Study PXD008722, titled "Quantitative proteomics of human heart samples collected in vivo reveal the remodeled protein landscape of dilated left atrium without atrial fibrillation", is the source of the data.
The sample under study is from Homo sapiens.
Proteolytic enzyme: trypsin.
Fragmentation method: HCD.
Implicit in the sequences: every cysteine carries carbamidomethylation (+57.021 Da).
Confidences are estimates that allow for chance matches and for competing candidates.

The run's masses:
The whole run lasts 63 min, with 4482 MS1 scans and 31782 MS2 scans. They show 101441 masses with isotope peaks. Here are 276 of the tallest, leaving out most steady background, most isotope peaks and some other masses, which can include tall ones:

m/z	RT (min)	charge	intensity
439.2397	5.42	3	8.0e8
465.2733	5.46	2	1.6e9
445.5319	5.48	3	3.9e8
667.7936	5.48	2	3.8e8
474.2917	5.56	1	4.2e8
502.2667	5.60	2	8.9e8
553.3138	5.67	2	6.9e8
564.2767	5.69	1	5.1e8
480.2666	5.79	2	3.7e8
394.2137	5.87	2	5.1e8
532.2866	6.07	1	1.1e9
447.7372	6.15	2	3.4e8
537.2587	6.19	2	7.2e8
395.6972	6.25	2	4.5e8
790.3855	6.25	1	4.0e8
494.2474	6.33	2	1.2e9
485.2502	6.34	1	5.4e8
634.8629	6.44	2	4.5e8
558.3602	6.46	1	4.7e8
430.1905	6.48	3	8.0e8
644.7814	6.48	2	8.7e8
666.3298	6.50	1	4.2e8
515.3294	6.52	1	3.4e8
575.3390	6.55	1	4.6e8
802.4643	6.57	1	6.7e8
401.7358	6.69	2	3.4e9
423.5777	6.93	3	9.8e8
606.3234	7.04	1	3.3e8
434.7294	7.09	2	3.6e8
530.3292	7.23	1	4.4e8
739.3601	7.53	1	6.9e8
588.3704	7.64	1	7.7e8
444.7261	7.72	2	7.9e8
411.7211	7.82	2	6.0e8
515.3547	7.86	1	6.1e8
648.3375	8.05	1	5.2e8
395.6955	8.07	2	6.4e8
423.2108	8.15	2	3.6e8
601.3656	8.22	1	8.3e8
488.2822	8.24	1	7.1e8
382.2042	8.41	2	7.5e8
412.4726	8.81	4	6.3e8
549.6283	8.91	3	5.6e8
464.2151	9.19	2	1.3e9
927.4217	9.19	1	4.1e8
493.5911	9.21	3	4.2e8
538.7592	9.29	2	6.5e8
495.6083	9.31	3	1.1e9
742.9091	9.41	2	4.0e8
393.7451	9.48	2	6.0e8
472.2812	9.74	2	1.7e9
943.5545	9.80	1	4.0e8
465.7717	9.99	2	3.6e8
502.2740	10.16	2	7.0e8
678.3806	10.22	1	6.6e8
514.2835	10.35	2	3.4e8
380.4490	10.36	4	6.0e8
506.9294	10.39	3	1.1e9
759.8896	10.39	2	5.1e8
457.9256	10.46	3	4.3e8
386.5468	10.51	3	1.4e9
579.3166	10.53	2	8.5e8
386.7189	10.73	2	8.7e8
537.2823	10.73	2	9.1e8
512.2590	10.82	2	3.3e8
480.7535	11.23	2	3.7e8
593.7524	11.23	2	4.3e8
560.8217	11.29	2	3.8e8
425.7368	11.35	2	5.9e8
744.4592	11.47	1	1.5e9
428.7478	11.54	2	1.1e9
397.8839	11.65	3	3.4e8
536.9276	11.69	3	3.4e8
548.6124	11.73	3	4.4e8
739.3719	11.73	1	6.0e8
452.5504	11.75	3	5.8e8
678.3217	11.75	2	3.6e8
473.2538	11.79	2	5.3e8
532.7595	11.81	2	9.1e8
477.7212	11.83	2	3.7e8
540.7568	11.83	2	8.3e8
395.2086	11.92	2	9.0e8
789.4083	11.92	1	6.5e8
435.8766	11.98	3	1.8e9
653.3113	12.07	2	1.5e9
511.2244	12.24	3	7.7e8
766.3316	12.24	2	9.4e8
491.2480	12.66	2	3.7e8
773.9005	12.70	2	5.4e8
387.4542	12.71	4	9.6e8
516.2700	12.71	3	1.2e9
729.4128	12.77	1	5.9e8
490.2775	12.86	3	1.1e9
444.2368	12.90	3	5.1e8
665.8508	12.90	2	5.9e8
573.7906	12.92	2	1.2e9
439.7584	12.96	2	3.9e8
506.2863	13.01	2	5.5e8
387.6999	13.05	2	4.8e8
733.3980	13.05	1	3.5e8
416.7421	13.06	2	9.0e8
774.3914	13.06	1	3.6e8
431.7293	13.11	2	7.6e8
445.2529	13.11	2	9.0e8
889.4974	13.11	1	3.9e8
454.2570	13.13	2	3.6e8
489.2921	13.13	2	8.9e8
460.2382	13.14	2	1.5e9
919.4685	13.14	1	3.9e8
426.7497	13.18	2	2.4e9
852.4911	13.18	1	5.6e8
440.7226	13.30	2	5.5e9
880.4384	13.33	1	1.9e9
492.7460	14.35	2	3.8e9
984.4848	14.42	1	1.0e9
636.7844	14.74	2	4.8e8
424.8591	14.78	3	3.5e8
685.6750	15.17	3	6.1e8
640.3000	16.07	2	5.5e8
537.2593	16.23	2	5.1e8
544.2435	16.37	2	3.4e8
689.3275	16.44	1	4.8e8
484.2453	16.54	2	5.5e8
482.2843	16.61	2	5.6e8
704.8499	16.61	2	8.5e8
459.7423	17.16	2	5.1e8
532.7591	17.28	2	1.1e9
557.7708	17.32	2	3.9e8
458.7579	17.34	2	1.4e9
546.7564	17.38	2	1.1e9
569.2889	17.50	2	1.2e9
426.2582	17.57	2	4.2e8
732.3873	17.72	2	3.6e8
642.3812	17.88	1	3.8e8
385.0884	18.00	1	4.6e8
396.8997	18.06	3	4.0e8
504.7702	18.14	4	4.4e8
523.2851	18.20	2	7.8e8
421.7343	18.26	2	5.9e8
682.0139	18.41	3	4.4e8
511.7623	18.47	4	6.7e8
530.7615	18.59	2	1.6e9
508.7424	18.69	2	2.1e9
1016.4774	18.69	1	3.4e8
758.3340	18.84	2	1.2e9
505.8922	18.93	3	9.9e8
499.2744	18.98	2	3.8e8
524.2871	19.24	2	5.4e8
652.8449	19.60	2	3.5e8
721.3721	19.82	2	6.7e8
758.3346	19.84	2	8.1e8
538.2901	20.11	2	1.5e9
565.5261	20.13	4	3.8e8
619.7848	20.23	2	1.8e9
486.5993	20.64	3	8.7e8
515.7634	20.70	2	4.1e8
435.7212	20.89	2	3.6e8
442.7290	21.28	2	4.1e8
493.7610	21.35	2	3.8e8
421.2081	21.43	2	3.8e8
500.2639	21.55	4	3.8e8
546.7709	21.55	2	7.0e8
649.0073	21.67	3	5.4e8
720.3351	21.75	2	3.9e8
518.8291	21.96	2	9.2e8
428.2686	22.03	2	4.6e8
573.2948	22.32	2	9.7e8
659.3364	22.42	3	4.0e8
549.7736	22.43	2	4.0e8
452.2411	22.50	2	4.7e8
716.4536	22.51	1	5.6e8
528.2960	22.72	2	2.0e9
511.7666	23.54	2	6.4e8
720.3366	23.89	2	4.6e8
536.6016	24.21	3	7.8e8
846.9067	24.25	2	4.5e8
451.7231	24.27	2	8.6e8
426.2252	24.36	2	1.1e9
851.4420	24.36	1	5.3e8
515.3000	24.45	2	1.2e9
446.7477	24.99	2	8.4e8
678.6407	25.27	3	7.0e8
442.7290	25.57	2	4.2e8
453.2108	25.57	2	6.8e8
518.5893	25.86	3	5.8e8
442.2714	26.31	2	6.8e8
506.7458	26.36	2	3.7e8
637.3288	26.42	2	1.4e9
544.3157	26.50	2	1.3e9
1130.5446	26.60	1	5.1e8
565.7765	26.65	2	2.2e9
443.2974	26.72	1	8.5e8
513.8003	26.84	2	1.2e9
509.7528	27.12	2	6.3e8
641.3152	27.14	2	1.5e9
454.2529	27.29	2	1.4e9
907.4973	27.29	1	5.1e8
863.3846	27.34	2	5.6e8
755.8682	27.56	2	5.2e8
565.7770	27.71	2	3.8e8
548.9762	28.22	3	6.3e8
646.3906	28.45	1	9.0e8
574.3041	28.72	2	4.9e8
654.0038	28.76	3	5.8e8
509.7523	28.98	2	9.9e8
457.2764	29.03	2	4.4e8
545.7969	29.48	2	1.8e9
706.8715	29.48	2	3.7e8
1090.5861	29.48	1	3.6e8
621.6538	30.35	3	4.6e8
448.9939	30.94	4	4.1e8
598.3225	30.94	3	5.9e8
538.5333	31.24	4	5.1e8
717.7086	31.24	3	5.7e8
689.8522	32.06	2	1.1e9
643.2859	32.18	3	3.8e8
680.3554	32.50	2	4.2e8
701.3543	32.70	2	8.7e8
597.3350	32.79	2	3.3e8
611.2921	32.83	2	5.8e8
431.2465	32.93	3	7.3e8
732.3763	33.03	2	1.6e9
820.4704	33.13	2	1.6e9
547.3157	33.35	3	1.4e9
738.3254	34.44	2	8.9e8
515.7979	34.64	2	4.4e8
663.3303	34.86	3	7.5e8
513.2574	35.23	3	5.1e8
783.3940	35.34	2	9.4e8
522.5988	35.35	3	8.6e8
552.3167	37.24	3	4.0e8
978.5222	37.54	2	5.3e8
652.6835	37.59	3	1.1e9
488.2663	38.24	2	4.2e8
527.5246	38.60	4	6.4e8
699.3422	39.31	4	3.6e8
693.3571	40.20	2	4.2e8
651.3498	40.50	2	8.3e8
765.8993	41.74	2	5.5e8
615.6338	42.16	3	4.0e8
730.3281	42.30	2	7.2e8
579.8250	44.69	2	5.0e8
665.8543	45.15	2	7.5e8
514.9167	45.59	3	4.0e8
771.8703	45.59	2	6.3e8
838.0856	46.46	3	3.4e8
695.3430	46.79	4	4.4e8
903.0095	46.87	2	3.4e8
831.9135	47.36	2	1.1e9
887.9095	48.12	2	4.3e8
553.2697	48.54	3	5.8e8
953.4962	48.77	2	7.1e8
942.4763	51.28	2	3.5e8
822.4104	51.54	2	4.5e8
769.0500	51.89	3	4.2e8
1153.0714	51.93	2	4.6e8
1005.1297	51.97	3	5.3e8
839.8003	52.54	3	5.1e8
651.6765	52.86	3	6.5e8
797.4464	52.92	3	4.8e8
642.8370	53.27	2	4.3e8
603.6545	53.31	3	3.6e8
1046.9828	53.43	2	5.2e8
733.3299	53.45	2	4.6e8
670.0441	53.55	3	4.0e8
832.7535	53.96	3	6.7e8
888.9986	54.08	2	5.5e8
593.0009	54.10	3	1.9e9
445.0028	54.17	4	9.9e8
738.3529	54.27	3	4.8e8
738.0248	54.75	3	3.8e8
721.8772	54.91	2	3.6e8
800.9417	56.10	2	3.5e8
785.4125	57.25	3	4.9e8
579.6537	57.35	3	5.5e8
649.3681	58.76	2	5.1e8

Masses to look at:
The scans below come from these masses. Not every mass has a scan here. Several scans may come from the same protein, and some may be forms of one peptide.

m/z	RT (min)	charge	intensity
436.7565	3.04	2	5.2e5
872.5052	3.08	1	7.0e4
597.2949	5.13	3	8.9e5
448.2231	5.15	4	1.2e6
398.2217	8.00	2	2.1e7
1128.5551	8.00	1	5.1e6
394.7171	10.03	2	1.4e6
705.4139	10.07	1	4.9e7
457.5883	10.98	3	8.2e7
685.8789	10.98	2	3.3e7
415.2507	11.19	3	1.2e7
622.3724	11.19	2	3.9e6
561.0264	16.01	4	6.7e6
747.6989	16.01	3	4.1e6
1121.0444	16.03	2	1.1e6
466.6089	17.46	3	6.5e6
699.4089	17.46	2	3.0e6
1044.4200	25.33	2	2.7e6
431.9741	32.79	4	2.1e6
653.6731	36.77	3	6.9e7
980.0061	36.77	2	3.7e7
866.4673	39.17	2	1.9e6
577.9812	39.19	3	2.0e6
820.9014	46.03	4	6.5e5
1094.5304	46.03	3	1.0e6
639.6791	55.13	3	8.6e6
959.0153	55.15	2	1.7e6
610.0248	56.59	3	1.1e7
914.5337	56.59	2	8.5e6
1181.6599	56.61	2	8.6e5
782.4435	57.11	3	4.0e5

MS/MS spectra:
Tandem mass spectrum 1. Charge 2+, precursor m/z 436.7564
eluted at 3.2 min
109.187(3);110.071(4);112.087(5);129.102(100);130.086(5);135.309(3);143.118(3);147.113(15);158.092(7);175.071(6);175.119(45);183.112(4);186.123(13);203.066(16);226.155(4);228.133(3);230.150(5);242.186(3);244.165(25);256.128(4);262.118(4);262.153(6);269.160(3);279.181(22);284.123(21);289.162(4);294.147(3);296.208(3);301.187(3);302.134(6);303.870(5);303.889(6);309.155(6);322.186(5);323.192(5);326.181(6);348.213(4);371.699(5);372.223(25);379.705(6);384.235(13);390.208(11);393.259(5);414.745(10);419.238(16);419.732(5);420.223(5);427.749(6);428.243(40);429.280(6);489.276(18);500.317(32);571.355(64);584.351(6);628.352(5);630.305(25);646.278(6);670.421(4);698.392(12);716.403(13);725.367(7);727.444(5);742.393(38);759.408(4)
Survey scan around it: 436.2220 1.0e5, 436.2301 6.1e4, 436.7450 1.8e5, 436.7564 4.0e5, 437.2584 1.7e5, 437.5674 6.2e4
Candidates, best first:
1. INRVTNR (99%)
From: 2-oxoglutarate dehydrogenase-like, mitochondrial (OGDHL, Q9ULD0)
Identified fragments: 175.119 y1; 428.243 parent-NH3 2+; 742.393 y6-NH3; 489.276 y4; 384.235 b3; 698.392 b6; 390.208 y3; 158.092 y1-NH3; 584.351 b5; 427.749 parent-H2O 2+; 628.352 y5-NH3; 323.192 y5 2+; 112.087 imm(R-NH3); 371.699 y6-NH3 2+; 289.162 y2; 228.133 b2

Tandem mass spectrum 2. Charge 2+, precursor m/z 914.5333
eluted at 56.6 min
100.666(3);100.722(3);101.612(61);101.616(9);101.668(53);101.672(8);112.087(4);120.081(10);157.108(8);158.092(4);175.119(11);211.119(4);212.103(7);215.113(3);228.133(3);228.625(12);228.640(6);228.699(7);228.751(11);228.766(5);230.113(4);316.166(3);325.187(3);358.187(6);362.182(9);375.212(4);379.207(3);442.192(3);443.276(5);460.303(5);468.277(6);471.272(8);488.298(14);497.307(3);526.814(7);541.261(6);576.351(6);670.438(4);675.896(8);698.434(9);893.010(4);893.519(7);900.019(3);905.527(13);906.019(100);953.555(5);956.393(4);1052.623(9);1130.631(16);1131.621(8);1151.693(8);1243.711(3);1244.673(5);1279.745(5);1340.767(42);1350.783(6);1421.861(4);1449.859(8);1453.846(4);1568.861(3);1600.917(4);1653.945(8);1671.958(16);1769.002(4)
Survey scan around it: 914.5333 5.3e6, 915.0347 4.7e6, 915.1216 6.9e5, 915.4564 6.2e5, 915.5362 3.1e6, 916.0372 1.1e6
Candidates, best first:
1. RAFIPLPSAVVQAVFGR (99%)
From: Epimerase family protein SDR39U1 (SDR39U1, Q9NRG7)
Identified fragments: 906.019 parent-NH3 2+; 1340.767 y13; 1130.631 y11; 1671.958 y16; 488.298 b4; 905.527 parent-H2O 2+; 175.119 y1; 120.081 imm(F); 698.434 b6; 362.182 y3-NH3; 1052.623 b10; 675.896 b13 2+; 471.272 b4-NH3; 1653.945 b16; 157.108 y1-H2O; 1449.859 b14; 1151.693 b11; 526.814 b10 2+; 1350.783 b13; 358.187 b3-NH3; 468.277 b9-H2O 2+; 576.351 b11 2+; 460.303 a4; 953.555 b9; 1279.745 b12; 1600.917 y15; 112.087 imm(R-NH3); 375.212 b3; 158.092 y1-NH3; 1421.861 a14; 670.438 a6; 1453.846 y14; 211.119 b2-NH3; 215.113 y2-NH3; 228.133 int VQ; 1243.711 y12; 379.207 y3

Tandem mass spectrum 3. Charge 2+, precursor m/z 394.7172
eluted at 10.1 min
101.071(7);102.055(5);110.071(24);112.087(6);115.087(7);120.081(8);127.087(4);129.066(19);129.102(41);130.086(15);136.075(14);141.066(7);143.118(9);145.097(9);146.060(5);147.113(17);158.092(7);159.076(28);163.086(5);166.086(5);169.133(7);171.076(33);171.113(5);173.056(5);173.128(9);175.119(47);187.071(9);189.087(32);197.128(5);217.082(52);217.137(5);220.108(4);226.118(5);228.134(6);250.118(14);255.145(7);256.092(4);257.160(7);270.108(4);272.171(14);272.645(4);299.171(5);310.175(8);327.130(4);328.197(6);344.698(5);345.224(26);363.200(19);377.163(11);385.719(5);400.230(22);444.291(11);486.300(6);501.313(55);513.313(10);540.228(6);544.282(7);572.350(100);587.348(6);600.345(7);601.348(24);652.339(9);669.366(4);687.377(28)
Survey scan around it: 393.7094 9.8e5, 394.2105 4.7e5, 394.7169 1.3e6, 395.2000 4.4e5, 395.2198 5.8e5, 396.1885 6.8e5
Candidates, best first:
1. TDAGVAVR (99%)
From: Nondiscriminating glutamyl-tRNA synthetase EARS2, mitochondrial (EARS2, Q5JPH6)
Identified fragments: 572.350 y6; 501.313 y5; 217.082 b2; 175.119 y1; 189.087 a2; 687.377 y7; 159.076 int DA-CO; 345.224 y3; 129.066 int AG; 444.291 y4; 187.071 int DA; 143.118 int VA-CO; 101.071 int AG-CO; 158.092 y1-NH3; 257.160 y2-NH3; 228.134 int AGV; 328.197 y3-NH3; 112.087 imm(R-NH3); 299.171 int AGVA; 171.113 int VA; 669.366 y7-H2O; 327.130 b4-H2O; 270.108 b3-H2O

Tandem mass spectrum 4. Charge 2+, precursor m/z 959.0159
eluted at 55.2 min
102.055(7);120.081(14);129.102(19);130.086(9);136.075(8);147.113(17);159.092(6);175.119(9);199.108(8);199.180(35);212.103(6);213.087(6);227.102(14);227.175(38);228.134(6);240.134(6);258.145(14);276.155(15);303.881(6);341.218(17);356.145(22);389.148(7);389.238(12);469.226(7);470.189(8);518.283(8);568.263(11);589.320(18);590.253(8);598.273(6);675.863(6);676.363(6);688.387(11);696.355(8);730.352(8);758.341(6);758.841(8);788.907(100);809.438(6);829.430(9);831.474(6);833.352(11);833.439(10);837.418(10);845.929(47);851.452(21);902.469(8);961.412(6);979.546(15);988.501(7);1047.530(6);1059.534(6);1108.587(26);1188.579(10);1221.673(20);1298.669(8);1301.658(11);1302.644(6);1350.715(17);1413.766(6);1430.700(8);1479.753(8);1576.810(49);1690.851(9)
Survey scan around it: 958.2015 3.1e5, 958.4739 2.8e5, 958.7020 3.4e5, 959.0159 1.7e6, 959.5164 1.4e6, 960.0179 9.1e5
Candidates, best first:
1. ILNPEEIEKYVAEIEK (99%)
From: Proteasome subunit alpha type-7 (PSMA7, O14818)
Identified fragments: 788.907 y13 2+; 1576.810 y13; 845.929 y14 2+; 227.175 b2; 199.180 a2; 1108.587 y9; 356.145 int PEE; 851.452 y7; 1221.673 y10; 129.102 y1-H2O; 589.320 y5; 341.218 b3; 1350.715 y11; 147.113 y1; 276.155 y2; 979.546 y8; 258.145 y2-H2O; 227.102 int PE; 389.238 y3; 688.387 y6; 837.418 y14-NH3 2+; 833.439 y7-H2O; 1690.851 y14; 130.086 y1-NH3; 470.189 int NPEE; 696.355 b6; 902.469 y15 2+; 136.075 imm(Y); 1479.753 y12; 199.108 int PE-CO; 518.283 y4; 469.226 int PEEI; 102.055 imm(E); 676.363 y11 2+ isotope; 228.134 int LN; 598.273 int PEEIE; 212.103 int NP; 675.863 y11 2+; 809.438 b7

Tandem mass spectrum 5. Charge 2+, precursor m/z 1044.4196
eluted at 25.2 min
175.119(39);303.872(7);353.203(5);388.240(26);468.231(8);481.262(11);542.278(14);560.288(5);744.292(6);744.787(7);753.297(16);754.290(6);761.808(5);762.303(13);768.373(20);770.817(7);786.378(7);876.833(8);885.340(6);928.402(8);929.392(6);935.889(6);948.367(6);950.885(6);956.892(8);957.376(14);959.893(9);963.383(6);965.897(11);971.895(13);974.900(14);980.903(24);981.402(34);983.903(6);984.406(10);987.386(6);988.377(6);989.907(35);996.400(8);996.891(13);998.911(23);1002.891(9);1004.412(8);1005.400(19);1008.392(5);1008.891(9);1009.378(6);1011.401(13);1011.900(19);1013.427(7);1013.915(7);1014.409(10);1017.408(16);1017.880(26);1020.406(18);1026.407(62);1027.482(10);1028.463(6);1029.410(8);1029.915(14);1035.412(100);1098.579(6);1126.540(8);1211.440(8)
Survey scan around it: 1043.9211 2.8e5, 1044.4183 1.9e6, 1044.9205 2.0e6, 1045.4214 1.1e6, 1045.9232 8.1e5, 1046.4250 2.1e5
Candidates, best first: no confident match

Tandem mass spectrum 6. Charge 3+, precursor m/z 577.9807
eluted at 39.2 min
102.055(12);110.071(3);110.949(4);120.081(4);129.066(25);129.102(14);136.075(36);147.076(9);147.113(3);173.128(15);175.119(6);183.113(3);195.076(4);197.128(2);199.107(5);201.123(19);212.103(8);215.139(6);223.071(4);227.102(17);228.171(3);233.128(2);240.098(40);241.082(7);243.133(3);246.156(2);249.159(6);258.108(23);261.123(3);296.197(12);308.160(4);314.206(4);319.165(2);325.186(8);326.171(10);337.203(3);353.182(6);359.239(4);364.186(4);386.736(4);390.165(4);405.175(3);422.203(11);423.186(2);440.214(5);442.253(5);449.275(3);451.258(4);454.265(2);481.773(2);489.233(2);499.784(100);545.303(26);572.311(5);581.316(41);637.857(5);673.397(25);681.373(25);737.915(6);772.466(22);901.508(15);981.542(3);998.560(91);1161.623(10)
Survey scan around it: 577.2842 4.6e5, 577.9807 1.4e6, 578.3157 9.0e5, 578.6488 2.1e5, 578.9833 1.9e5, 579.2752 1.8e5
Candidates, best first:
1. EQISLYPEVKGEIAR (99%)
From: NADH dehydrogenase [ubiquinone] 1 alpha subcomplex assembly factor 4 (NDUFAF4, Q9P032)
Identified fragments: 499.784 y9 2+; 998.560 y9; 581.316 y10 2+; 240.098 b2-H2O; 136.075 imm(Y); 545.303 y5; 681.373 y12 2+; 673.397 y6; 258.108 b2; 772.466 y7; 201.123 int IS; 227.102 int PE; 173.128 int IS-CO; 901.508 y8; 296.197 int ISL-H2O; 102.055 a1; 326.171 int PEV; 1161.623 y10; 241.082 b2-NH3; 353.182 b3-H2O; 215.139 int EI-CO; 175.119 y1; 737.915 y13 2+; 199.107 int PE-CO; 637.857 y11 2+; 440.214 b4-H2O; 442.253 y8-H2O 2+; 364.186 int SLY; 386.736 y7 2+; 390.165 int YPE; 451.258 y8 2+; 308.160 int PEV-H2O; 359.239 y3; 314.206 int ISL; 337.203 y6 2+; 183.113 int IS-H2O; 243.133 int EI; 228.171 int VK; 981.542 y9-NH3; 261.123 int YP; 233.128 int YP-CO; 454.265 int PEVK; 246.156 y2; 489.233 int YPEV

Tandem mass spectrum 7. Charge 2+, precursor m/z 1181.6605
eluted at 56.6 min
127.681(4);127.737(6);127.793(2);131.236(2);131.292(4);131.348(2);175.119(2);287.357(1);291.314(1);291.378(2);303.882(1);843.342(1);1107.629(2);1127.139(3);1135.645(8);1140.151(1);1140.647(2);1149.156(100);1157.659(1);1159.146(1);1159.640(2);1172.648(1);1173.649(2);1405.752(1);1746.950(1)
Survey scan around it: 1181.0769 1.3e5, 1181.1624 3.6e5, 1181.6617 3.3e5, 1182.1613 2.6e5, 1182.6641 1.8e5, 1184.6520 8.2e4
Candidates, best first:
1. M[Oxidation]RVLVGGGTGFIGTALTQLLNAR isolated at M+1 (60%)
2. something else (40%)
From: Epimerase family protein SDR39U1 (SDR39U1, Q9NRG7), if the peptide is right
Identified fragments: 1149.156 parent-CH4SO 2+; 1140.647 y11-NH3; 175.119 y1; 1107.629 y22 2+; 1157.659 y11; 1172.648 parent-NH3 2+; 1746.950 y18

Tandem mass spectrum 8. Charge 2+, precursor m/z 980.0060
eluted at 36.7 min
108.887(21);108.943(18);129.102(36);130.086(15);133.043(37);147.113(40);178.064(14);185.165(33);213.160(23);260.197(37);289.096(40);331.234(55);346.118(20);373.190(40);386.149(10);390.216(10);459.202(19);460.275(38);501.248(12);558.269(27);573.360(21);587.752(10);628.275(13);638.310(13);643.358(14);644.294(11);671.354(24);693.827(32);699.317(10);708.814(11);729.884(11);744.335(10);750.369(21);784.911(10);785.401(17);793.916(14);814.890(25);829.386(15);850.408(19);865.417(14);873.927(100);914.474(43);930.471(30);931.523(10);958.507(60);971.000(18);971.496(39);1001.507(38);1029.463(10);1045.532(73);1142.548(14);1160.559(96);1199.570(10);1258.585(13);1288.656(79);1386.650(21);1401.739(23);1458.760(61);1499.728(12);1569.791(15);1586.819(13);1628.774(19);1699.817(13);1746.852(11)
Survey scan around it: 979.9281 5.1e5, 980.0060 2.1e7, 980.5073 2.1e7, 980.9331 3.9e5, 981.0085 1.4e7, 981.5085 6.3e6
Candidates, best first:
1. VLCQGLKDSPCQLEALK (99%)
From: Ribonuclease inhibitor (RNH1, P13489)
Identified fragments: 873.927 y15 2+; 1160.559 y10; 1288.656 y11; 1045.532 y9; 1458.760 y13; 958.507 y8; 331.234 y3; 914.474 b8; 289.096 int CQ; 373.190 b3; 147.113 y1; 971.496 parent-NH3 2+; 460.275 y4; 1001.507 b9; 133.043 imm(C(cam)); 260.197 y2; 129.102 y1-H2O; 185.165 a2; 693.827 b12 2+; 930.471 y16 2+; 558.269 b5; 814.890 b14 2+; 671.354 b6; 213.160 b2; 1401.739 y12; 573.360 y5; 1386.650 b12; 750.369 b13 2+; 346.118 int CQG; 850.408 b15 2+; 1628.774 b14; 459.202 int LCQG; 971.000 parent-H2O 2+; 785.401 y14-NH3 2+; 130.086 y1-NH3; 1569.791 y14-NH3; 1142.548 y10-H2O; 643.358 a6; 793.916 y14 2+; 865.417 y15-NH3 2+; 1586.819 y14; 1699.817 b15; 628.275 int PCQLE; 1258.585 b11; 501.248 b4; 1499.728 b13; 1746.852 y15; 729.884 y13 2+; 699.317 int PCQLEA; 784.911 y14-H2O 2+; 386.149 int PCQ

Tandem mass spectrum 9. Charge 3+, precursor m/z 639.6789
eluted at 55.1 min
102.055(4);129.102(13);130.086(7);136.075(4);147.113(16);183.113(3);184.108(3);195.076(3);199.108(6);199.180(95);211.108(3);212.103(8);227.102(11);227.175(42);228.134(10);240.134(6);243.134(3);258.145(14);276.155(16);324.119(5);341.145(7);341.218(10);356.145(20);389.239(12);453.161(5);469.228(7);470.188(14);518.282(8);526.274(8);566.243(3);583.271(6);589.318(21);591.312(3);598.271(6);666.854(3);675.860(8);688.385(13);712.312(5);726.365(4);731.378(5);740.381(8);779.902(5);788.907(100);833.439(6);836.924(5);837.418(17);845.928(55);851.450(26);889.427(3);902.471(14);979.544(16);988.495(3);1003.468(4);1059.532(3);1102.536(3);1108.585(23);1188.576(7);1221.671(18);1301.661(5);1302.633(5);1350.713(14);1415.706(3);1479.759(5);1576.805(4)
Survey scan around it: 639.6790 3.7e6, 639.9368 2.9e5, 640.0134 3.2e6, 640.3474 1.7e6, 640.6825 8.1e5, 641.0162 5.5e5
Same neutral mass as scan 4, in a different charge state and at about the same time. The peaks in common include that scan's y10, y11, y11 2+, y12, y13, y13 2+, y14 2+ and y15 2+.
Candidates, best first:
1. ILNPEEIEKYVAEIEK (99%)
From: Proteasome subunit alpha type-7 (PSMA7, O14818)
Identified fragments: 788.907 y13 2+; 199.180 a2; 845.928 y14 2+; 227.175 b2; 851.450 y7; 1108.585 y9; 589.318 y5; 356.145 int PEE; 1221.671 y10; 837.418 y14-NH3 2+; 276.155 y2; 979.544 y8; 147.113 y1; 902.471 y15 2+; 258.145 y2-H2O; 470.188 int NPEE; 1350.713 y11; 129.102 y1-H2O; 688.385 y6; 389.239 y3; 227.102 int PE; 341.218 b3; 228.134 int LN; 675.860 y11 2+; 526.274 y13 3+; 212.103 int NP; 740.381 y12 2+; 518.282 y4; 469.228 int PEEI; 341.145 int NPE; 130.086 y1-NH3; 833.439 y7-H2O; 199.108 int PE-CO; 598.271 int PEEIE; 1479.759 y12; 779.902 y13-H2O 2+; 836.924 y14-H2O 2+; 731.378 y12-H2O 2+; 726.365 int PEEIEK; 1576.805 y13; 136.075 imm(Y); 102.055 imm(E); 666.854 y11-H2O 2+; 184.108 int NP-CO; 243.134 int EI

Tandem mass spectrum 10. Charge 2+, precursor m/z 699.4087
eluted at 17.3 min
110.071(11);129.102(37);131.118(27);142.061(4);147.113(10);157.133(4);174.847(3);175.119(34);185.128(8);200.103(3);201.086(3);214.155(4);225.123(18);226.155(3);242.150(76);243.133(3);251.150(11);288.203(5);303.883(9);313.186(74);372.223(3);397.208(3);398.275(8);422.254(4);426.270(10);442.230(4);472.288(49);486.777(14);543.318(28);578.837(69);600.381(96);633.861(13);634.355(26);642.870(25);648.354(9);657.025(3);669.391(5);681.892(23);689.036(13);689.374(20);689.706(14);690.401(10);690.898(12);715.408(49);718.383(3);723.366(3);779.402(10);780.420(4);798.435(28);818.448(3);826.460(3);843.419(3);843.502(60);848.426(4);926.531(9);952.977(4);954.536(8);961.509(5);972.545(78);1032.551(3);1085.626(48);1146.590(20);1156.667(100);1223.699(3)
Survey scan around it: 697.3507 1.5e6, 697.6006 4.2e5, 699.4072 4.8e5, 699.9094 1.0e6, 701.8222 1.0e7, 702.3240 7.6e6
Candidates, best first:
1. LQALEKDKPSLR (99%)
From: Ribonuclease inhibitor (RNH1, P13489)
Identified fragments: 1156.667 y10; 600.381 y5; 972.545 y8; 242.150 b2; 313.186 b3; 578.837 y10 2+; 843.502 y7; 715.408 y6; 472.288 y4; 1085.626 y9; 175.119 y1; 798.435 b7; 543.318 y9 2+; 634.355 y11-NH3 2+; 642.870 y11 2+; 225.123 b2-NH3; 486.777 y8 2+; 633.861 y11-H2O 2+; 690.898 parent-NH3 2+; 690.401 parent-H2O 2+; 426.270 b4; 926.531 b8; 954.536 y8-H2O; 398.275 a4; 185.128 int AL; 288.203 y2; 442.230 int QALE; 157.133 int AL-CO; 780.420 b7-H2O; 214.155 a2; 422.254 y7 2+; 372.223 int KDK; 226.155 int KP; 1223.699 b11; 243.133 int LE; 200.103 int QA

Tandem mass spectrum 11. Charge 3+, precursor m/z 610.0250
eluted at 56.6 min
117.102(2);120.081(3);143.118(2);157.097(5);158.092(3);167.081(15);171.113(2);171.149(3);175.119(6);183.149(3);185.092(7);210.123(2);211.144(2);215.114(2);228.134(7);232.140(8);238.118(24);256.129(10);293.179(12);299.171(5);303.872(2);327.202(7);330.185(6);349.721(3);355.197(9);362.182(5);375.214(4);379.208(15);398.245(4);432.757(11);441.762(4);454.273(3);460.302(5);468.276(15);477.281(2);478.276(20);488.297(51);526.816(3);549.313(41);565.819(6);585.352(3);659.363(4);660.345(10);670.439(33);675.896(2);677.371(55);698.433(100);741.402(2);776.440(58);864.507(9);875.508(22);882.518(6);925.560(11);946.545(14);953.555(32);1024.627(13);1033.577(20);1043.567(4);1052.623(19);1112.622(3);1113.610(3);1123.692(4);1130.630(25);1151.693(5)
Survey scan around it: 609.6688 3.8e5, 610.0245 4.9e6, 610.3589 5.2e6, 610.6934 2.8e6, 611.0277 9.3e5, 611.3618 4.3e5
The same neutral mass as scan 2, in a different charge state and at about the same time. Recurring here: scan 2's b9, b10, b10 2+, b11, b13 2+, y1, y3 and y11.
Candidates, best first:
1. RAFIPLPSAVVQAVFGR (99%)
From: Epimerase family protein SDR39U1 (SDR39U1, Q9NRG7)
Identified fragments: 698.433 b6; 776.440 y7; 677.371 y6; 488.297 b4; 549.313 y5; 670.439 a6; 953.555 b9; 1130.630 y11; 238.118 int PSA-H2O; 875.508 y8; 478.276 y4; 1033.577 y10; 1052.623 b10; 468.276 b9-H2O 2+; 379.208 y3; 167.081 int PS-H2O; 946.545 y9; 1024.627 a10; 293.179 b5 2+; 925.560 a9; 432.757 b8-H2O 2+; 660.345 y6-NH3; 256.129 int PSA; 864.507 b8-H2O; 355.197 int PSAV; 232.140 y2; 327.202 int VVQ; 228.134 int VQ; 185.092 int PS; 882.518 b8; 565.819 y11 2+; 175.119 y1; 1151.693 b11; 460.302 a4; 299.171 int VQA; 362.182 y3-NH3; 157.097 int PS-CO; 375.214 b3; 398.245 b7 2+; 441.762 b8 2+; 1123.692 a11; 120.081 imm(F); 1112.622 y11-H2O; 183.149 int IP-CO; 526.816 b10 2+; 349.721 b6 2+; 1113.610 y11-NH3; 158.092 y1-NH3; 585.352 b5; 675.896 b13 2+; 477.281 b9 2+; 215.114 y2-NH3; 211.144 int IP; 171.113 int AV; 143.118 int AV-CO

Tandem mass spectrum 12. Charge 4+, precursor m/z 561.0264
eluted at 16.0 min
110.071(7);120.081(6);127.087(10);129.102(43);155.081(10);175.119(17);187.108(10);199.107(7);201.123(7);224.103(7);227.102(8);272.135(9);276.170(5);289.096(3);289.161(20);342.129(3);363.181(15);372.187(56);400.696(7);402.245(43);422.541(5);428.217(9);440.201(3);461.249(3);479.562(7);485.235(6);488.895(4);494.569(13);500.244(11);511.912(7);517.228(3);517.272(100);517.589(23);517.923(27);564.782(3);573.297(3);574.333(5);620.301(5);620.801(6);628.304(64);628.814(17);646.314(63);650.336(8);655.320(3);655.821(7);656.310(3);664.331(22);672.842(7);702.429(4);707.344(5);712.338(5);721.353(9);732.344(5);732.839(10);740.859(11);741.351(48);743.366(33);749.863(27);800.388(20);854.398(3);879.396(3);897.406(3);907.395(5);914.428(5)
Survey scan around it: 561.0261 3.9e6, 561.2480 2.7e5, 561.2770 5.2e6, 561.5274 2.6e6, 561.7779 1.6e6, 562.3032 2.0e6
Candidates, best first:
1. KFQGIKHECQANGPEDLNR (99%)
From: Destrin (DSTN, P60981)
Identified fragments: 517.272 y4; 628.304 y5-H2O; 646.314 y5; 372.187 y6 2+; 741.351 b13-NH3 2+; 402.245 y3; 743.366 y6; 749.863 b13 2+; 664.331 b11 2+; 289.161 y2; 800.388 y7; 175.119 y1; 628.814 b10 2+; 363.181 y6-H2O 2+; 500.244 b13 3+; 740.859 b13-H2O 2+; 127.087 int GP-CO; 155.081 int GP; 272.135 y2-NH3; 721.353 b12 2+; 227.102 int PE; 400.696 y7 2+; 110.071 imm(H); 655.821 b11-NH3 2+; 199.107 int PE-CO; 620.801 b10-NH3 2+ isotope; 120.081 imm(F); 276.170 b2; 914.428 y8; 574.333 b5; 620.301 b10-NH3 2+; 702.429 b6; 289.096 int CQ; 564.782 b9 2+; 897.406 y8-NH3; 342.129 int PED; 461.249 b4; 854.398 b15-NH3 2+; 655.320 b11-H2O 2+

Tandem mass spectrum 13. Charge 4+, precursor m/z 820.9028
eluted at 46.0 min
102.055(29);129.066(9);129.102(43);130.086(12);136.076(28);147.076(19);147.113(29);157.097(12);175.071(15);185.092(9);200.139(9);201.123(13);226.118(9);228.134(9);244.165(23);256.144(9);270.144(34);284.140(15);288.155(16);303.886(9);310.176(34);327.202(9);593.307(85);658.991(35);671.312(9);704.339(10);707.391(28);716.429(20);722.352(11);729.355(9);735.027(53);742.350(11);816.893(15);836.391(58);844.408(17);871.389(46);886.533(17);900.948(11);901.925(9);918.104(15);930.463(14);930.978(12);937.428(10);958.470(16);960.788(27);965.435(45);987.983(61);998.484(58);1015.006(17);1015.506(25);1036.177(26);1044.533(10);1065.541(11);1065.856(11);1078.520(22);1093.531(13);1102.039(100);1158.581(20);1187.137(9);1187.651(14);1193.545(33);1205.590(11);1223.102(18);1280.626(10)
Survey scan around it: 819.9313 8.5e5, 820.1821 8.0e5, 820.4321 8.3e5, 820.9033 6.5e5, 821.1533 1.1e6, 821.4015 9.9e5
Candidates, best first:
1. SSILQHERPTDRINPDDIDLENEPWYK (99%)
From: Isoform 2 of Sorbin and SH3 domain-containing protein 2 (SORBS2, O94875-2)
Identified fragments: 1102.039 b19 2+; 593.307 y4; 987.983 b17 2+; 836.391 y6; 998.484 y24 3+; 735.027 b19 3+; 965.435 y7; 129.102 y1-H2O; 658.991 b17 3+; 270.144 b3-H2O; 310.176 y2; 1193.545 y9; 147.113 y1; 102.055 imm(E); 136.076 imm(Y); 960.788 y23 3+; 1036.177 y25 3+; 1078.520 y8; 1158.581 b20 2+; 147.076 a2; 1223.102 b21 2+; 288.155 b3; 918.104 y22 3+; 284.140 int PW; 175.071 b2; 930.463 b16 2+; 1093.531 b19-NH3 2+; 201.123 int SI; 130.086 y1-NH3; 722.352 y5; 1044.533 b18 2+; 704.339 y5-H2O; 228.134 int IN; 256.144 int PW-CO; 200.139 int IN-CO

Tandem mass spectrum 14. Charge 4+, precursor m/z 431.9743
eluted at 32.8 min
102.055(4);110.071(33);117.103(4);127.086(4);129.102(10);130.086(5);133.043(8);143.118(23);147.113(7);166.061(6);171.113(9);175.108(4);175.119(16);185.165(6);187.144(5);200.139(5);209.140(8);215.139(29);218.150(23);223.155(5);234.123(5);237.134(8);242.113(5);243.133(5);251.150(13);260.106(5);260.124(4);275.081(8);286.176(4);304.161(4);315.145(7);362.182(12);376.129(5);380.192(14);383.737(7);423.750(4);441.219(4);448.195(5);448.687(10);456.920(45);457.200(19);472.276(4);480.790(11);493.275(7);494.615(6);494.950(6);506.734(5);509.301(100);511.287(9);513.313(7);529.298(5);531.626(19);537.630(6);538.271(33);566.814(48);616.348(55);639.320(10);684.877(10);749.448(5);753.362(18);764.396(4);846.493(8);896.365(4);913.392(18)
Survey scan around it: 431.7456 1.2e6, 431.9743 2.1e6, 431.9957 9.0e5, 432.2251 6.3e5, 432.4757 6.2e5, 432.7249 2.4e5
Candidates, best first:
1. TTGLVGLAVCNTPHER (99%)
From: NADH dehydrogenase [ubiquinone] 1 alpha subcomplex subunit 5 (NDUFA5, Q16718)
Identified fragments: 110.071 imm(H); 538.271 y4; 457.200 y7 2+; 913.392 y7; 753.362 y6; 175.119 y1; 639.320 y5; 448.687 y7-NH3 2+; 511.287 b6-H2O; 133.043 imm(C(cam)); 448.195 y7-H2O 2+; 376.129 int CNT; 506.734 y8 2+; 242.113 b3-H2O; 529.298 b6; 472.276 b5; 441.219 y3; 260.124 b3; 175.108 a2; 304.161 y2; 102.055 imm(E); 896.365 y7-NH3

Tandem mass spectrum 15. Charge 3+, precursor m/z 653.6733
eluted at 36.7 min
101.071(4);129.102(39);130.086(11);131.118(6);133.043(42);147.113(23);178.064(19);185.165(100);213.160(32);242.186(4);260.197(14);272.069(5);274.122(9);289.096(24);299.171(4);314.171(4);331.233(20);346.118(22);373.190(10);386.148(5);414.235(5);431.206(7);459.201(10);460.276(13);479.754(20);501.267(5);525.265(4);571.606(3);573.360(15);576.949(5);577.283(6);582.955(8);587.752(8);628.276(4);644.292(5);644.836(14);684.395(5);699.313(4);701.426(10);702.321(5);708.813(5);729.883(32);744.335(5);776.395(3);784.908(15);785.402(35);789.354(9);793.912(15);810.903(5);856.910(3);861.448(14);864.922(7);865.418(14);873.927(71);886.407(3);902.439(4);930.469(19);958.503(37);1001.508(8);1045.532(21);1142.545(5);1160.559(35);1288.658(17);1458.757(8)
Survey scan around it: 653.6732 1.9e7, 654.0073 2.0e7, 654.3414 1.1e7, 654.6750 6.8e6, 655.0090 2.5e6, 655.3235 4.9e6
Same neutral mass as scan 8, in a different charge state and at about the same time. The peaks in common include scan 8's y9, y10, y11, y13, y13 2+, y14 2+, y15 2+ and y16 2+.
Candidates, best first:
1. VLCQGLKDSPCQLEALK (99%)
From: Ribonuclease inhibitor (RNH1, P13489)
Identified fragments: 185.165 a2; 873.927 y15 2+; 133.043 imm(C(cam)); 129.102 y1-H2O; 958.503 y8; 785.402 y14-NH3 2+; 1160.559 y10; 213.160 b2; 729.883 y13 2+; 289.096 int CQ; 147.113 y1; 346.118 int CQG; 1045.532 y9; 479.754 y8 2+; 331.233 y3; 930.469 y16 2+; 1288.658 y11; 784.908 y14-H2O 2+; 793.912 y14 2+; 573.360 y5; 865.418 y15-NH3 2+; 644.836 y11 2+; 260.197 y2; 861.448 y7; 460.276 y4; 130.086 y1-NH3; 459.201 int LCQG; 373.190 b3; 274.122 int LC; 1001.508 b9; 582.955 y15 3+; 1458.757 y13; 864.922 y15-H2O 2+; 414.235 int GLKD; 684.395 y6-NH3; 1142.545 y10-H2O; 386.148 int PCQ; 314.171 int LEA; 101.071 imm(Q); 628.276 int PCQLE; 699.313 int PCQLEA; 299.171 int QGL; 242.186 y2-H2O

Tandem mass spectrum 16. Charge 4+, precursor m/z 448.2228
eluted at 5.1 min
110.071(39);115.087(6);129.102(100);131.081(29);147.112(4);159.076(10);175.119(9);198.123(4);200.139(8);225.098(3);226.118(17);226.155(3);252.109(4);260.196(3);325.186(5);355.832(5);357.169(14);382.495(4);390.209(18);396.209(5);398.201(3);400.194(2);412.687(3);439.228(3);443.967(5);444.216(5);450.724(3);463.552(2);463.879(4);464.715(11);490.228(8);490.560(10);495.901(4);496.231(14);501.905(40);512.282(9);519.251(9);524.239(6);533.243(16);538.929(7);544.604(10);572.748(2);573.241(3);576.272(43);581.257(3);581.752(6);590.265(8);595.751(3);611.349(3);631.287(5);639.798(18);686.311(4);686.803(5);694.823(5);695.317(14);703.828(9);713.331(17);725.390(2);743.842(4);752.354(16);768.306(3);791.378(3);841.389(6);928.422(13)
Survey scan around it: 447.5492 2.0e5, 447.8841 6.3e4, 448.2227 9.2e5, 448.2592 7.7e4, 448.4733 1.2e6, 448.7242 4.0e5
Candidates, best first:
1. SAKPQVNHSQHGESQR (99%)
From: Caprin-2 (CAPRIN2, Q6IMN6)
Identified fragments: 576.272 y5; 501.905 y13 3+; 110.071 imm(H); 131.081 a2; 639.798 y11 2+; 390.209 y3; 713.331 y6; 226.118 int PQ; 533.243 y9 2+; 752.354 y13 2+; 695.317 y6-H2O; 357.169 y6 2+; 928.422 y8; 464.715 y8 2+; 159.076 b2; 544.604 y14 3+; 175.119 y1; 512.282 b5; 703.828 y12 2+; 519.251 y4; 590.265 y10 2+; 200.139 int AK; 524.239 y9-H2O 2+; 841.389 y7; 581.752 y10-NH3 2+; 694.823 y12-H2O 2+; 325.186 int PQV; 443.967 parent-NH3 4+; 631.287 y11-NH3 2+; 444.216 parent-NH3 4+ isotope; 355.832 y9 3+; 743.842 y13-NH3 2+; 198.123 int PQ-CO; 252.109 int NH; 611.349 b6; 412.687 y7-NH3 2+; 439.228 int PQVN; 225.098 int HS; 581.257 y10-H2O 2+; 226.155 int KP; 725.390 b7

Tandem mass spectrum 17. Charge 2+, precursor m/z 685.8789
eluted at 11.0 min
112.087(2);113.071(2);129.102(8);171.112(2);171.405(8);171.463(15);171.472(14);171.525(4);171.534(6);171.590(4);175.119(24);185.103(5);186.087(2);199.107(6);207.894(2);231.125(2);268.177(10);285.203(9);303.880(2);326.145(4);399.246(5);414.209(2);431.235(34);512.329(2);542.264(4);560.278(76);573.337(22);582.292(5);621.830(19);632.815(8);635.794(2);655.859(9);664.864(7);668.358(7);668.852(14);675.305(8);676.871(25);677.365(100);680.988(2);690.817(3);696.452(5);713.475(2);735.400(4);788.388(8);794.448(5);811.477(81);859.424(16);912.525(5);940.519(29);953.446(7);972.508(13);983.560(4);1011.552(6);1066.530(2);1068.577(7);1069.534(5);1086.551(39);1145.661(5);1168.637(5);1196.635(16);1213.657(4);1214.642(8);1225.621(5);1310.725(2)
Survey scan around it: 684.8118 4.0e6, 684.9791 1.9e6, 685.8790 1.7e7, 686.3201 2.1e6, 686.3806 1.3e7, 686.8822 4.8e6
Candidates, best first:
1. KRNLALDEAGQR (99%)
From: Plasma membrane ascorbate-dependent reductase CYBRD1 (CYBRD1, Q53TN4)
Identified fragments: 677.365 parent-NH3 2+; 811.477 b7; 560.278 y5; 1086.551 y10; 431.235 y4; 940.519 b8; 676.871 parent-H2O 2+; 175.119 y1; 621.830 y11 2+; 859.424 y8; 1196.635 b11; 972.508 y9; 268.177 b2-NH3; 285.203 b2; 788.388 y7; 675.305 y6; 1068.577 b10; 1011.552 b9; 794.448 b7-NH3; 1168.637 a11; 696.452 b6; 912.525 a8; 1225.621 y11-NH3; 1069.534 y10-NH3; 399.246 b3; 983.560 a9; 542.264 y5-H2O; 414.209 y4-NH3; 512.329 b4; 186.087 int GQ; 112.087 imm(R-NH3)

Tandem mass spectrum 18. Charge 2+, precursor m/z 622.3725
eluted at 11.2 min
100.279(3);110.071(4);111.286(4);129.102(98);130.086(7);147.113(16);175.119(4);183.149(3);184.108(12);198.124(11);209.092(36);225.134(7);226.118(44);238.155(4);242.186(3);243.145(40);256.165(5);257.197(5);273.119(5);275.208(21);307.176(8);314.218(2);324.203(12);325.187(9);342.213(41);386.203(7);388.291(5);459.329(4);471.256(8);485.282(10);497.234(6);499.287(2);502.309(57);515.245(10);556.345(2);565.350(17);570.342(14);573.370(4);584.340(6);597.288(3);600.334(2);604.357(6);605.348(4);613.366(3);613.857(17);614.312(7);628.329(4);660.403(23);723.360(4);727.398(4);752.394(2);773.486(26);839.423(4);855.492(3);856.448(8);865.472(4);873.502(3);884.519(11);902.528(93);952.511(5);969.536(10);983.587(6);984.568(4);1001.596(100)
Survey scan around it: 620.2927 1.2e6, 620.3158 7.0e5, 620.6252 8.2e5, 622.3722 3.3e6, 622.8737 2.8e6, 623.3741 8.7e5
Candidates, best first:
1. NKVEISNAIKK (99%)
From: Nuclear autoantigen Sp-100 (SP100, P23497)
Identified fragments: 1001.596 y9; 129.102 y1-H2O; 902.528 y8; 226.118 b2-NH3; 342.213 b3; 243.145 b2; 773.486 y7; 660.403 y6; 275.208 y2; 613.857 parent-NH3 2+; 565.350 y10 2+; 147.113 y1; 324.203 b3-H2O; 884.519 y8-H2O; 969.536 b9; 325.187 b3-NH3; 471.256 b4; 856.448 b8; 386.203 int ISNA; 130.086 y1-NH3; 225.134 b2-H2O; 584.340 b5; 983.587 y9-H2O; 273.119 int SNA; 388.291 y3; 952.511 b9-NH3; 257.197 y2-H2O; 839.423 b8-NH3; 573.370 y5; 459.329 y4; 984.568 y9-NH3; 242.186 int IK; 613.366 parent-H2O 2+; 314.218 a3; 556.345 y5-NH3

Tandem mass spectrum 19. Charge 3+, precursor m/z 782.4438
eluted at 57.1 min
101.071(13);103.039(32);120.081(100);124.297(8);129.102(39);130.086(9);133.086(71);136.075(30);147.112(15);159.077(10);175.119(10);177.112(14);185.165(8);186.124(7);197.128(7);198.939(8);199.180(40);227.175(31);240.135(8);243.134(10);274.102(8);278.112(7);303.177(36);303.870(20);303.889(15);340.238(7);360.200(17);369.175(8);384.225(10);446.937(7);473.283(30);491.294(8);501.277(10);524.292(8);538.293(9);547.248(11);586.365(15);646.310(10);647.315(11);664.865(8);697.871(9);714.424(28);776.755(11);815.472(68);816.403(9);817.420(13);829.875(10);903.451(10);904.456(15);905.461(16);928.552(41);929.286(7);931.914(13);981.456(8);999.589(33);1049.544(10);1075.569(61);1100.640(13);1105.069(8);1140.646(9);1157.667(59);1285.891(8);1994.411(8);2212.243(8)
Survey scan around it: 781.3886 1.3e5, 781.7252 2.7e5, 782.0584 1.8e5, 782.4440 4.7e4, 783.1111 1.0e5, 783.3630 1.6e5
Candidates, best first:
1. MRVLVGGGTGFIGTALTQLLNAR (99%)
From: Epimerase family protein SDR39U1 (SDR39U1, Q9NRG7)
Identified fragments: 120.081 imm(F); 815.472 y7; 1075.569 b11; 1157.667 y11; 928.552 y8; 199.180 int LL-CO; 999.589 y9; 227.175 int LL; 473.283 y4; 714.424 y6; 360.200 y3; 586.365 y5; 101.071 imm(Q); 1100.640 y10; 776.755 parent-NH3 3+; 175.119 y1; 159.077 int GT; 1140.646 y11-NH3; 538.293 b11 2+; 491.294 y9-H2O 2+; 664.865 b14-H2O 2+

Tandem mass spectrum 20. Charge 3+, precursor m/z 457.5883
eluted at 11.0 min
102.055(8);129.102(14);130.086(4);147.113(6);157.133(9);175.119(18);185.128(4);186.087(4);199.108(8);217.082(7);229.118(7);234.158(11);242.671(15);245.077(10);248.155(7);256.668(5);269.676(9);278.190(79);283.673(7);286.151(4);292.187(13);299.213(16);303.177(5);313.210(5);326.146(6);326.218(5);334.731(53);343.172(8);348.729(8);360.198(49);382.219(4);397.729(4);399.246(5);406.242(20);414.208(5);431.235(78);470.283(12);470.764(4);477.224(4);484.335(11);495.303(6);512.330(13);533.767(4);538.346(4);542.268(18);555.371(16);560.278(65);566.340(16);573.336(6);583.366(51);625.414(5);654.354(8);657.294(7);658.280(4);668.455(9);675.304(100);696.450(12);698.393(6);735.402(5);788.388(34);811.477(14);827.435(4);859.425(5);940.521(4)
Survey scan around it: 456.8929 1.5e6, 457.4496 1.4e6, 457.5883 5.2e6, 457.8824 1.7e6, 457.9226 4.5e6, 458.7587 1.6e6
The same neutral mass as scan 17, at another charge and at about the same time. Shared peaks include that scan's b7, b8, y1, y4, y5, y6, y7 and y8.
Candidates, best first:
1. KRNLALDEAGQR (99%)
From: Plasma membrane ascorbate-dependent reductase CYBRD1 (CYBRD1, Q53TN4)
Identified fragments: 675.304 y6; 431.235 y4; 560.278 y5; 583.366 b5; 360.198 y3; 788.388 y7; 406.242 b7 2+; 175.119 y1; 542.268 y5-H2O; 555.371 a5; 566.340 b5-NH3; 811.477 b7; 512.330 b4; 292.187 b5 2+; 696.450 b6; 484.335 a4; 245.077 int DE; 157.133 int LA-CO; 668.455 a6; 348.729 b6 2+; 343.172 y3-NH3; 102.055 imm(E); 283.673 b5-NH3 2+; 217.082 int DE-CO; 657.294 y6-H2O; 229.118 int LD; 248.155 b4-NH3 2+; 495.303 b4-NH3; 256.668 b4 2+; 399.246 b3; 414.208 y4-NH3; 859.425 y8; 303.177 y2; 286.151 y2-NH3; 397.729 b7-NH3 2+; 186.087 int GQ; 185.128 int LA; 470.764 b8 2+; 658.280 y6-NH3; 940.521 b8; 382.219 b3-NH3

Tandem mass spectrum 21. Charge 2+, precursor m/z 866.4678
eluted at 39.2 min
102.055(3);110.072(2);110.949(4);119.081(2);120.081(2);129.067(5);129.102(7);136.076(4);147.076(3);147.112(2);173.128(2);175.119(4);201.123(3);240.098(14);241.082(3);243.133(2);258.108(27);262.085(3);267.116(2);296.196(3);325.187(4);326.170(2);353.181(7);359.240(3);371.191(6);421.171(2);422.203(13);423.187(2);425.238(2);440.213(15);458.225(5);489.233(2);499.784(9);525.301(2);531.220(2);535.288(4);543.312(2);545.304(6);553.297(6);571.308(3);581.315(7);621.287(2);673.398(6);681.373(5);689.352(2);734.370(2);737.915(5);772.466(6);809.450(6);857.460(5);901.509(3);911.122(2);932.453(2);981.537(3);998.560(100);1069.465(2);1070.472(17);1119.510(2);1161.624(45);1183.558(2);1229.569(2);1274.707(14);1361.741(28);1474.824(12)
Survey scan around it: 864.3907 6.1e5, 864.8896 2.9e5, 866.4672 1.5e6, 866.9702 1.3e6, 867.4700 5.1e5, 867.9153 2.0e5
Same neutral mass as scan 6, in a different charge state and at about the same time. Shared peaks include scan 6's y7, y8, y9, y9 2+, y10, y10 2+, y12 2+ and y13 2+.
Candidates, best first:
1. EQISLYPEVKGEIAR (99%)
From: NADH dehydrogenase [ubiquinone] 1 alpha subcomplex assembly factor 4 (NDUFAF4, Q9P032)
Identified fragments: 998.560 y9; 1161.624 y10; 1361.741 y12; 258.108 b2; 440.213 b4-H2O; 1274.707 y11; 240.098 b2-H2O; 1474.824 y13; 499.784 y9 2+; 353.181 b3-H2O; 581.315 y10 2+; 673.398 y6; 371.191 b3; 772.466 y7; 545.304 y5; 553.297 b5-H2O; 857.460 parent-H2O 2+; 458.225 b4; 737.915 y13 2+; 681.373 y12 2+; 175.119 y1; 136.076 imm(Y); 241.082 b2-NH3; 901.509 y8; 201.123 int IS; 571.308 b5; 102.055 a1; 359.240 y3; 981.537 y9-NH3; 326.170 int PEV; 243.133 int EI; 543.312 a5; 734.370 b6; 489.233 int YPEV; 173.128 int IS-CO

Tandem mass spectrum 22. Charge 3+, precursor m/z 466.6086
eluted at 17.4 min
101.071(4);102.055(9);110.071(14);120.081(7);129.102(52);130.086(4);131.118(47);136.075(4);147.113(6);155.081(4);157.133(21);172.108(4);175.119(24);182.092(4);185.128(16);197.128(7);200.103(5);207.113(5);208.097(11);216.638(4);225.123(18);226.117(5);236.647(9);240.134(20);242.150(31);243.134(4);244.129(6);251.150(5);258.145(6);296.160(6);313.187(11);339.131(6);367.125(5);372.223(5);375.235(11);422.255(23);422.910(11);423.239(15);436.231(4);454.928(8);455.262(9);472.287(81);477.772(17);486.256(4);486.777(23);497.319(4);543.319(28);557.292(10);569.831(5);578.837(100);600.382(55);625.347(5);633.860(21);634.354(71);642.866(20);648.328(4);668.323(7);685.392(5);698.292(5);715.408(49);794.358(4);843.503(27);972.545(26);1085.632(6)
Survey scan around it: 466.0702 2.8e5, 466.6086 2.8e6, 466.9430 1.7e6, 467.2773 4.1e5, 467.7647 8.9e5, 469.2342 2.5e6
The same neutral mass as scan 10, at another charge and at about the same time. Shared peaks include scan 10's y7, y7 2+, y8, y8 2+, y9, y9 2+, y10 2+ and y11 2+.
Candidates, best first:
1. LQALEKDKPSLR (99%)
From: Ribonuclease inhibitor (RNH1, P13489)
Identified fragments: 578.837 y10 2+; 472.287 y4; 634.354 y11-NH3 2+; 600.382 y5; 715.408 y6; 242.150 b2; 543.319 y9 2+; 843.503 y7; 972.545 y8; 175.119 y1; 422.255 y7 2+; 486.777 y8 2+; 157.133 int AL-CO; 633.860 y11-H2O 2+; 240.134 int EK-H2O; 642.866 y11 2+; 225.123 b2-NH3; 477.772 y8-H2O 2+; 185.128 int AL; 313.187 b3; 375.235 y3; 455.262 y4-NH3; 102.055 imm(E); 236.647 y4 2+; 1085.632 y9; 258.145 int EK; 296.160 b3-NH3; 244.129 int KD; 372.223 int KDK; 569.831 y10-H2O 2+; 200.103 int QA; 243.134 int LE; 101.071 imm(Q); 486.256 int LEKD; 172.108 int QA-CO

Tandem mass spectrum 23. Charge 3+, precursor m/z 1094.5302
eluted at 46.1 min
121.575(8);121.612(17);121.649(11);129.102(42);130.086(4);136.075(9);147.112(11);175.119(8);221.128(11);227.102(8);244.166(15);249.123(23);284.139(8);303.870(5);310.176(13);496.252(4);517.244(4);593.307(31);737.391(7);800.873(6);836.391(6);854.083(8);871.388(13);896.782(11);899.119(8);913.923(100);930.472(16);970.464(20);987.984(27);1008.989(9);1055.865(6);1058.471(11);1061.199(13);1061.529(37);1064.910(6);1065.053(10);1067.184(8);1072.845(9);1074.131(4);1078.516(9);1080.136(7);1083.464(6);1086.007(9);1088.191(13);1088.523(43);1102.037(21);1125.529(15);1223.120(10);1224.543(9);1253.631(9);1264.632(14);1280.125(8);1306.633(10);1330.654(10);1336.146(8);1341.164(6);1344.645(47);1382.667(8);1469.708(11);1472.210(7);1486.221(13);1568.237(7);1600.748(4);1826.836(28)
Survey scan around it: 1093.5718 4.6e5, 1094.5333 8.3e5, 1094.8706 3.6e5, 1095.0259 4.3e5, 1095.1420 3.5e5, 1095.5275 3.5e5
Candidates, best first:
1. SSILQHERPTDRINPDDIDLENEPWYK isolated at M+1 (90%)
From: Isoform 2 of Sorbin and SH3 domain-containing protein 2 (SORBS2, O94875-2)
Identified fragments: 1344.645 b23 2+; 1088.523 parent-NH3 3+; 129.102 y1-H2O; 593.307 y4; 987.984 b17 2+; 1102.037 b19 2+; 930.472 b16 2+; 1264.632 b11; 1486.221 b25 2+; 310.176 y2; 1088.191 parent-H2O 3+; 147.112 y1; 1306.633 y10; 136.075 imm(Y); 1078.516 y8; 1008.989 y16 2+; 1280.125 b22 2+; 1336.146 b23-NH3 2+; 836.391 y6; 496.252 y3; 130.086 y1-NH3

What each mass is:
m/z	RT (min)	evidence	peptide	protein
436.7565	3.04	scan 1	INRVTNR	OGDHL
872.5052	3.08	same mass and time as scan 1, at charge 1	INRVTNR	OGDHL
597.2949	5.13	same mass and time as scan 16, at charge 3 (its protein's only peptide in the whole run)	SAKPQVNHSQHGESQR	CAPRIN2 (rests on one peptide)
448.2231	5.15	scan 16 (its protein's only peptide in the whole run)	SAKPQVNHSQHGESQR	CAPRIN2 (rests on one peptide)
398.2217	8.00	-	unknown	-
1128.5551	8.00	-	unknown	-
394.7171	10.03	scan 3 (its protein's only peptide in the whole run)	TDAGVAVR	EARS2 (rests on one peptide)
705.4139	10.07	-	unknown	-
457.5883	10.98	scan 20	KRNLALDEAGQR	CYBRD1
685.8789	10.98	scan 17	KRNLALDEAGQR	CYBRD1
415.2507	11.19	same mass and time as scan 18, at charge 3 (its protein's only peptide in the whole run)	NKVEISNAIKK	SP100 (rests on one peptide)
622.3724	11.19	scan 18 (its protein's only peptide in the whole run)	NKVEISNAIKK	SP100 (rests on one peptide)
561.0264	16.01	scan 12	KFQGIKHECQANGPEDLNR	DSTN
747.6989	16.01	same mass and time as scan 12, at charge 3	KFQGIKHECQANGPEDLNR	DSTN
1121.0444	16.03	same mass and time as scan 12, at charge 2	KFQGIKHECQANGPEDLNR	DSTN
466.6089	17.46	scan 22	LQALEKDKPSLR	RNH1
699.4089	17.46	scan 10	LQALEKDKPSLR	RNH1
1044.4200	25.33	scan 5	unknown	-
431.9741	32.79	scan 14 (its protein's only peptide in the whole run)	TTGLVGLAVCNTPHER	NDUFA5 (rests on one peptide)
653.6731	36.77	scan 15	VLCQGLKDSPCQLEALK	RNH1
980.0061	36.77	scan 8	VLCQGLKDSPCQLEALK	RNH1
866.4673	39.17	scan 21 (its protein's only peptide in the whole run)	EQISLYPEVKGEIAR	NDUFAF4 (rests on one peptide)
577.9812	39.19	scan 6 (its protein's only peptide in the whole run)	EQISLYPEVKGEIAR	NDUFAF4 (rests on one peptide)
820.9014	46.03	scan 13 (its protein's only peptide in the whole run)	SSILQHERPTDRINPDDIDLENEPWYK	SORBS2 (rests on one peptide)
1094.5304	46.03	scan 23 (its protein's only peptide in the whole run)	SSILQHERPTDRINPDDIDLENEPWYK isolated at M+1	SORBS2 (rests on one peptide)
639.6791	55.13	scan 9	ILNPEEIEKYVAEIEK	PSMA7
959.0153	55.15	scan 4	ILNPEEIEKYVAEIEK	PSMA7
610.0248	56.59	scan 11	RAFIPLPSAVVQAVFGR	SDR39U1
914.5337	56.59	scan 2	RAFIPLPSAVVQAVFGR	SDR39U1
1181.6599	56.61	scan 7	M[Oxidation]RVLVGGGTGFIGTALTQLLNAR isolated at M+1 (uncertain)	SDR39U1, if the peptide is right
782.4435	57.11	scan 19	MRVLVGGGTGFIGTALTQLLNAR	SDR39U1

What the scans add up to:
- Scans 2, 11 and 19: 2 peptides of Epimerase family protein SDR39U1 (SDR39U1, Q9NRG7). These scans cover residues 1-23 and 239-255 of its 293 residues. Scan 7 may belong here too.
- Scans 8, 10, 15 and 22: 2 peptides of Ribonuclease inhibitor (RNH1, P13489). These scans cover residues 189-205 and 447-458 of its 461 residues.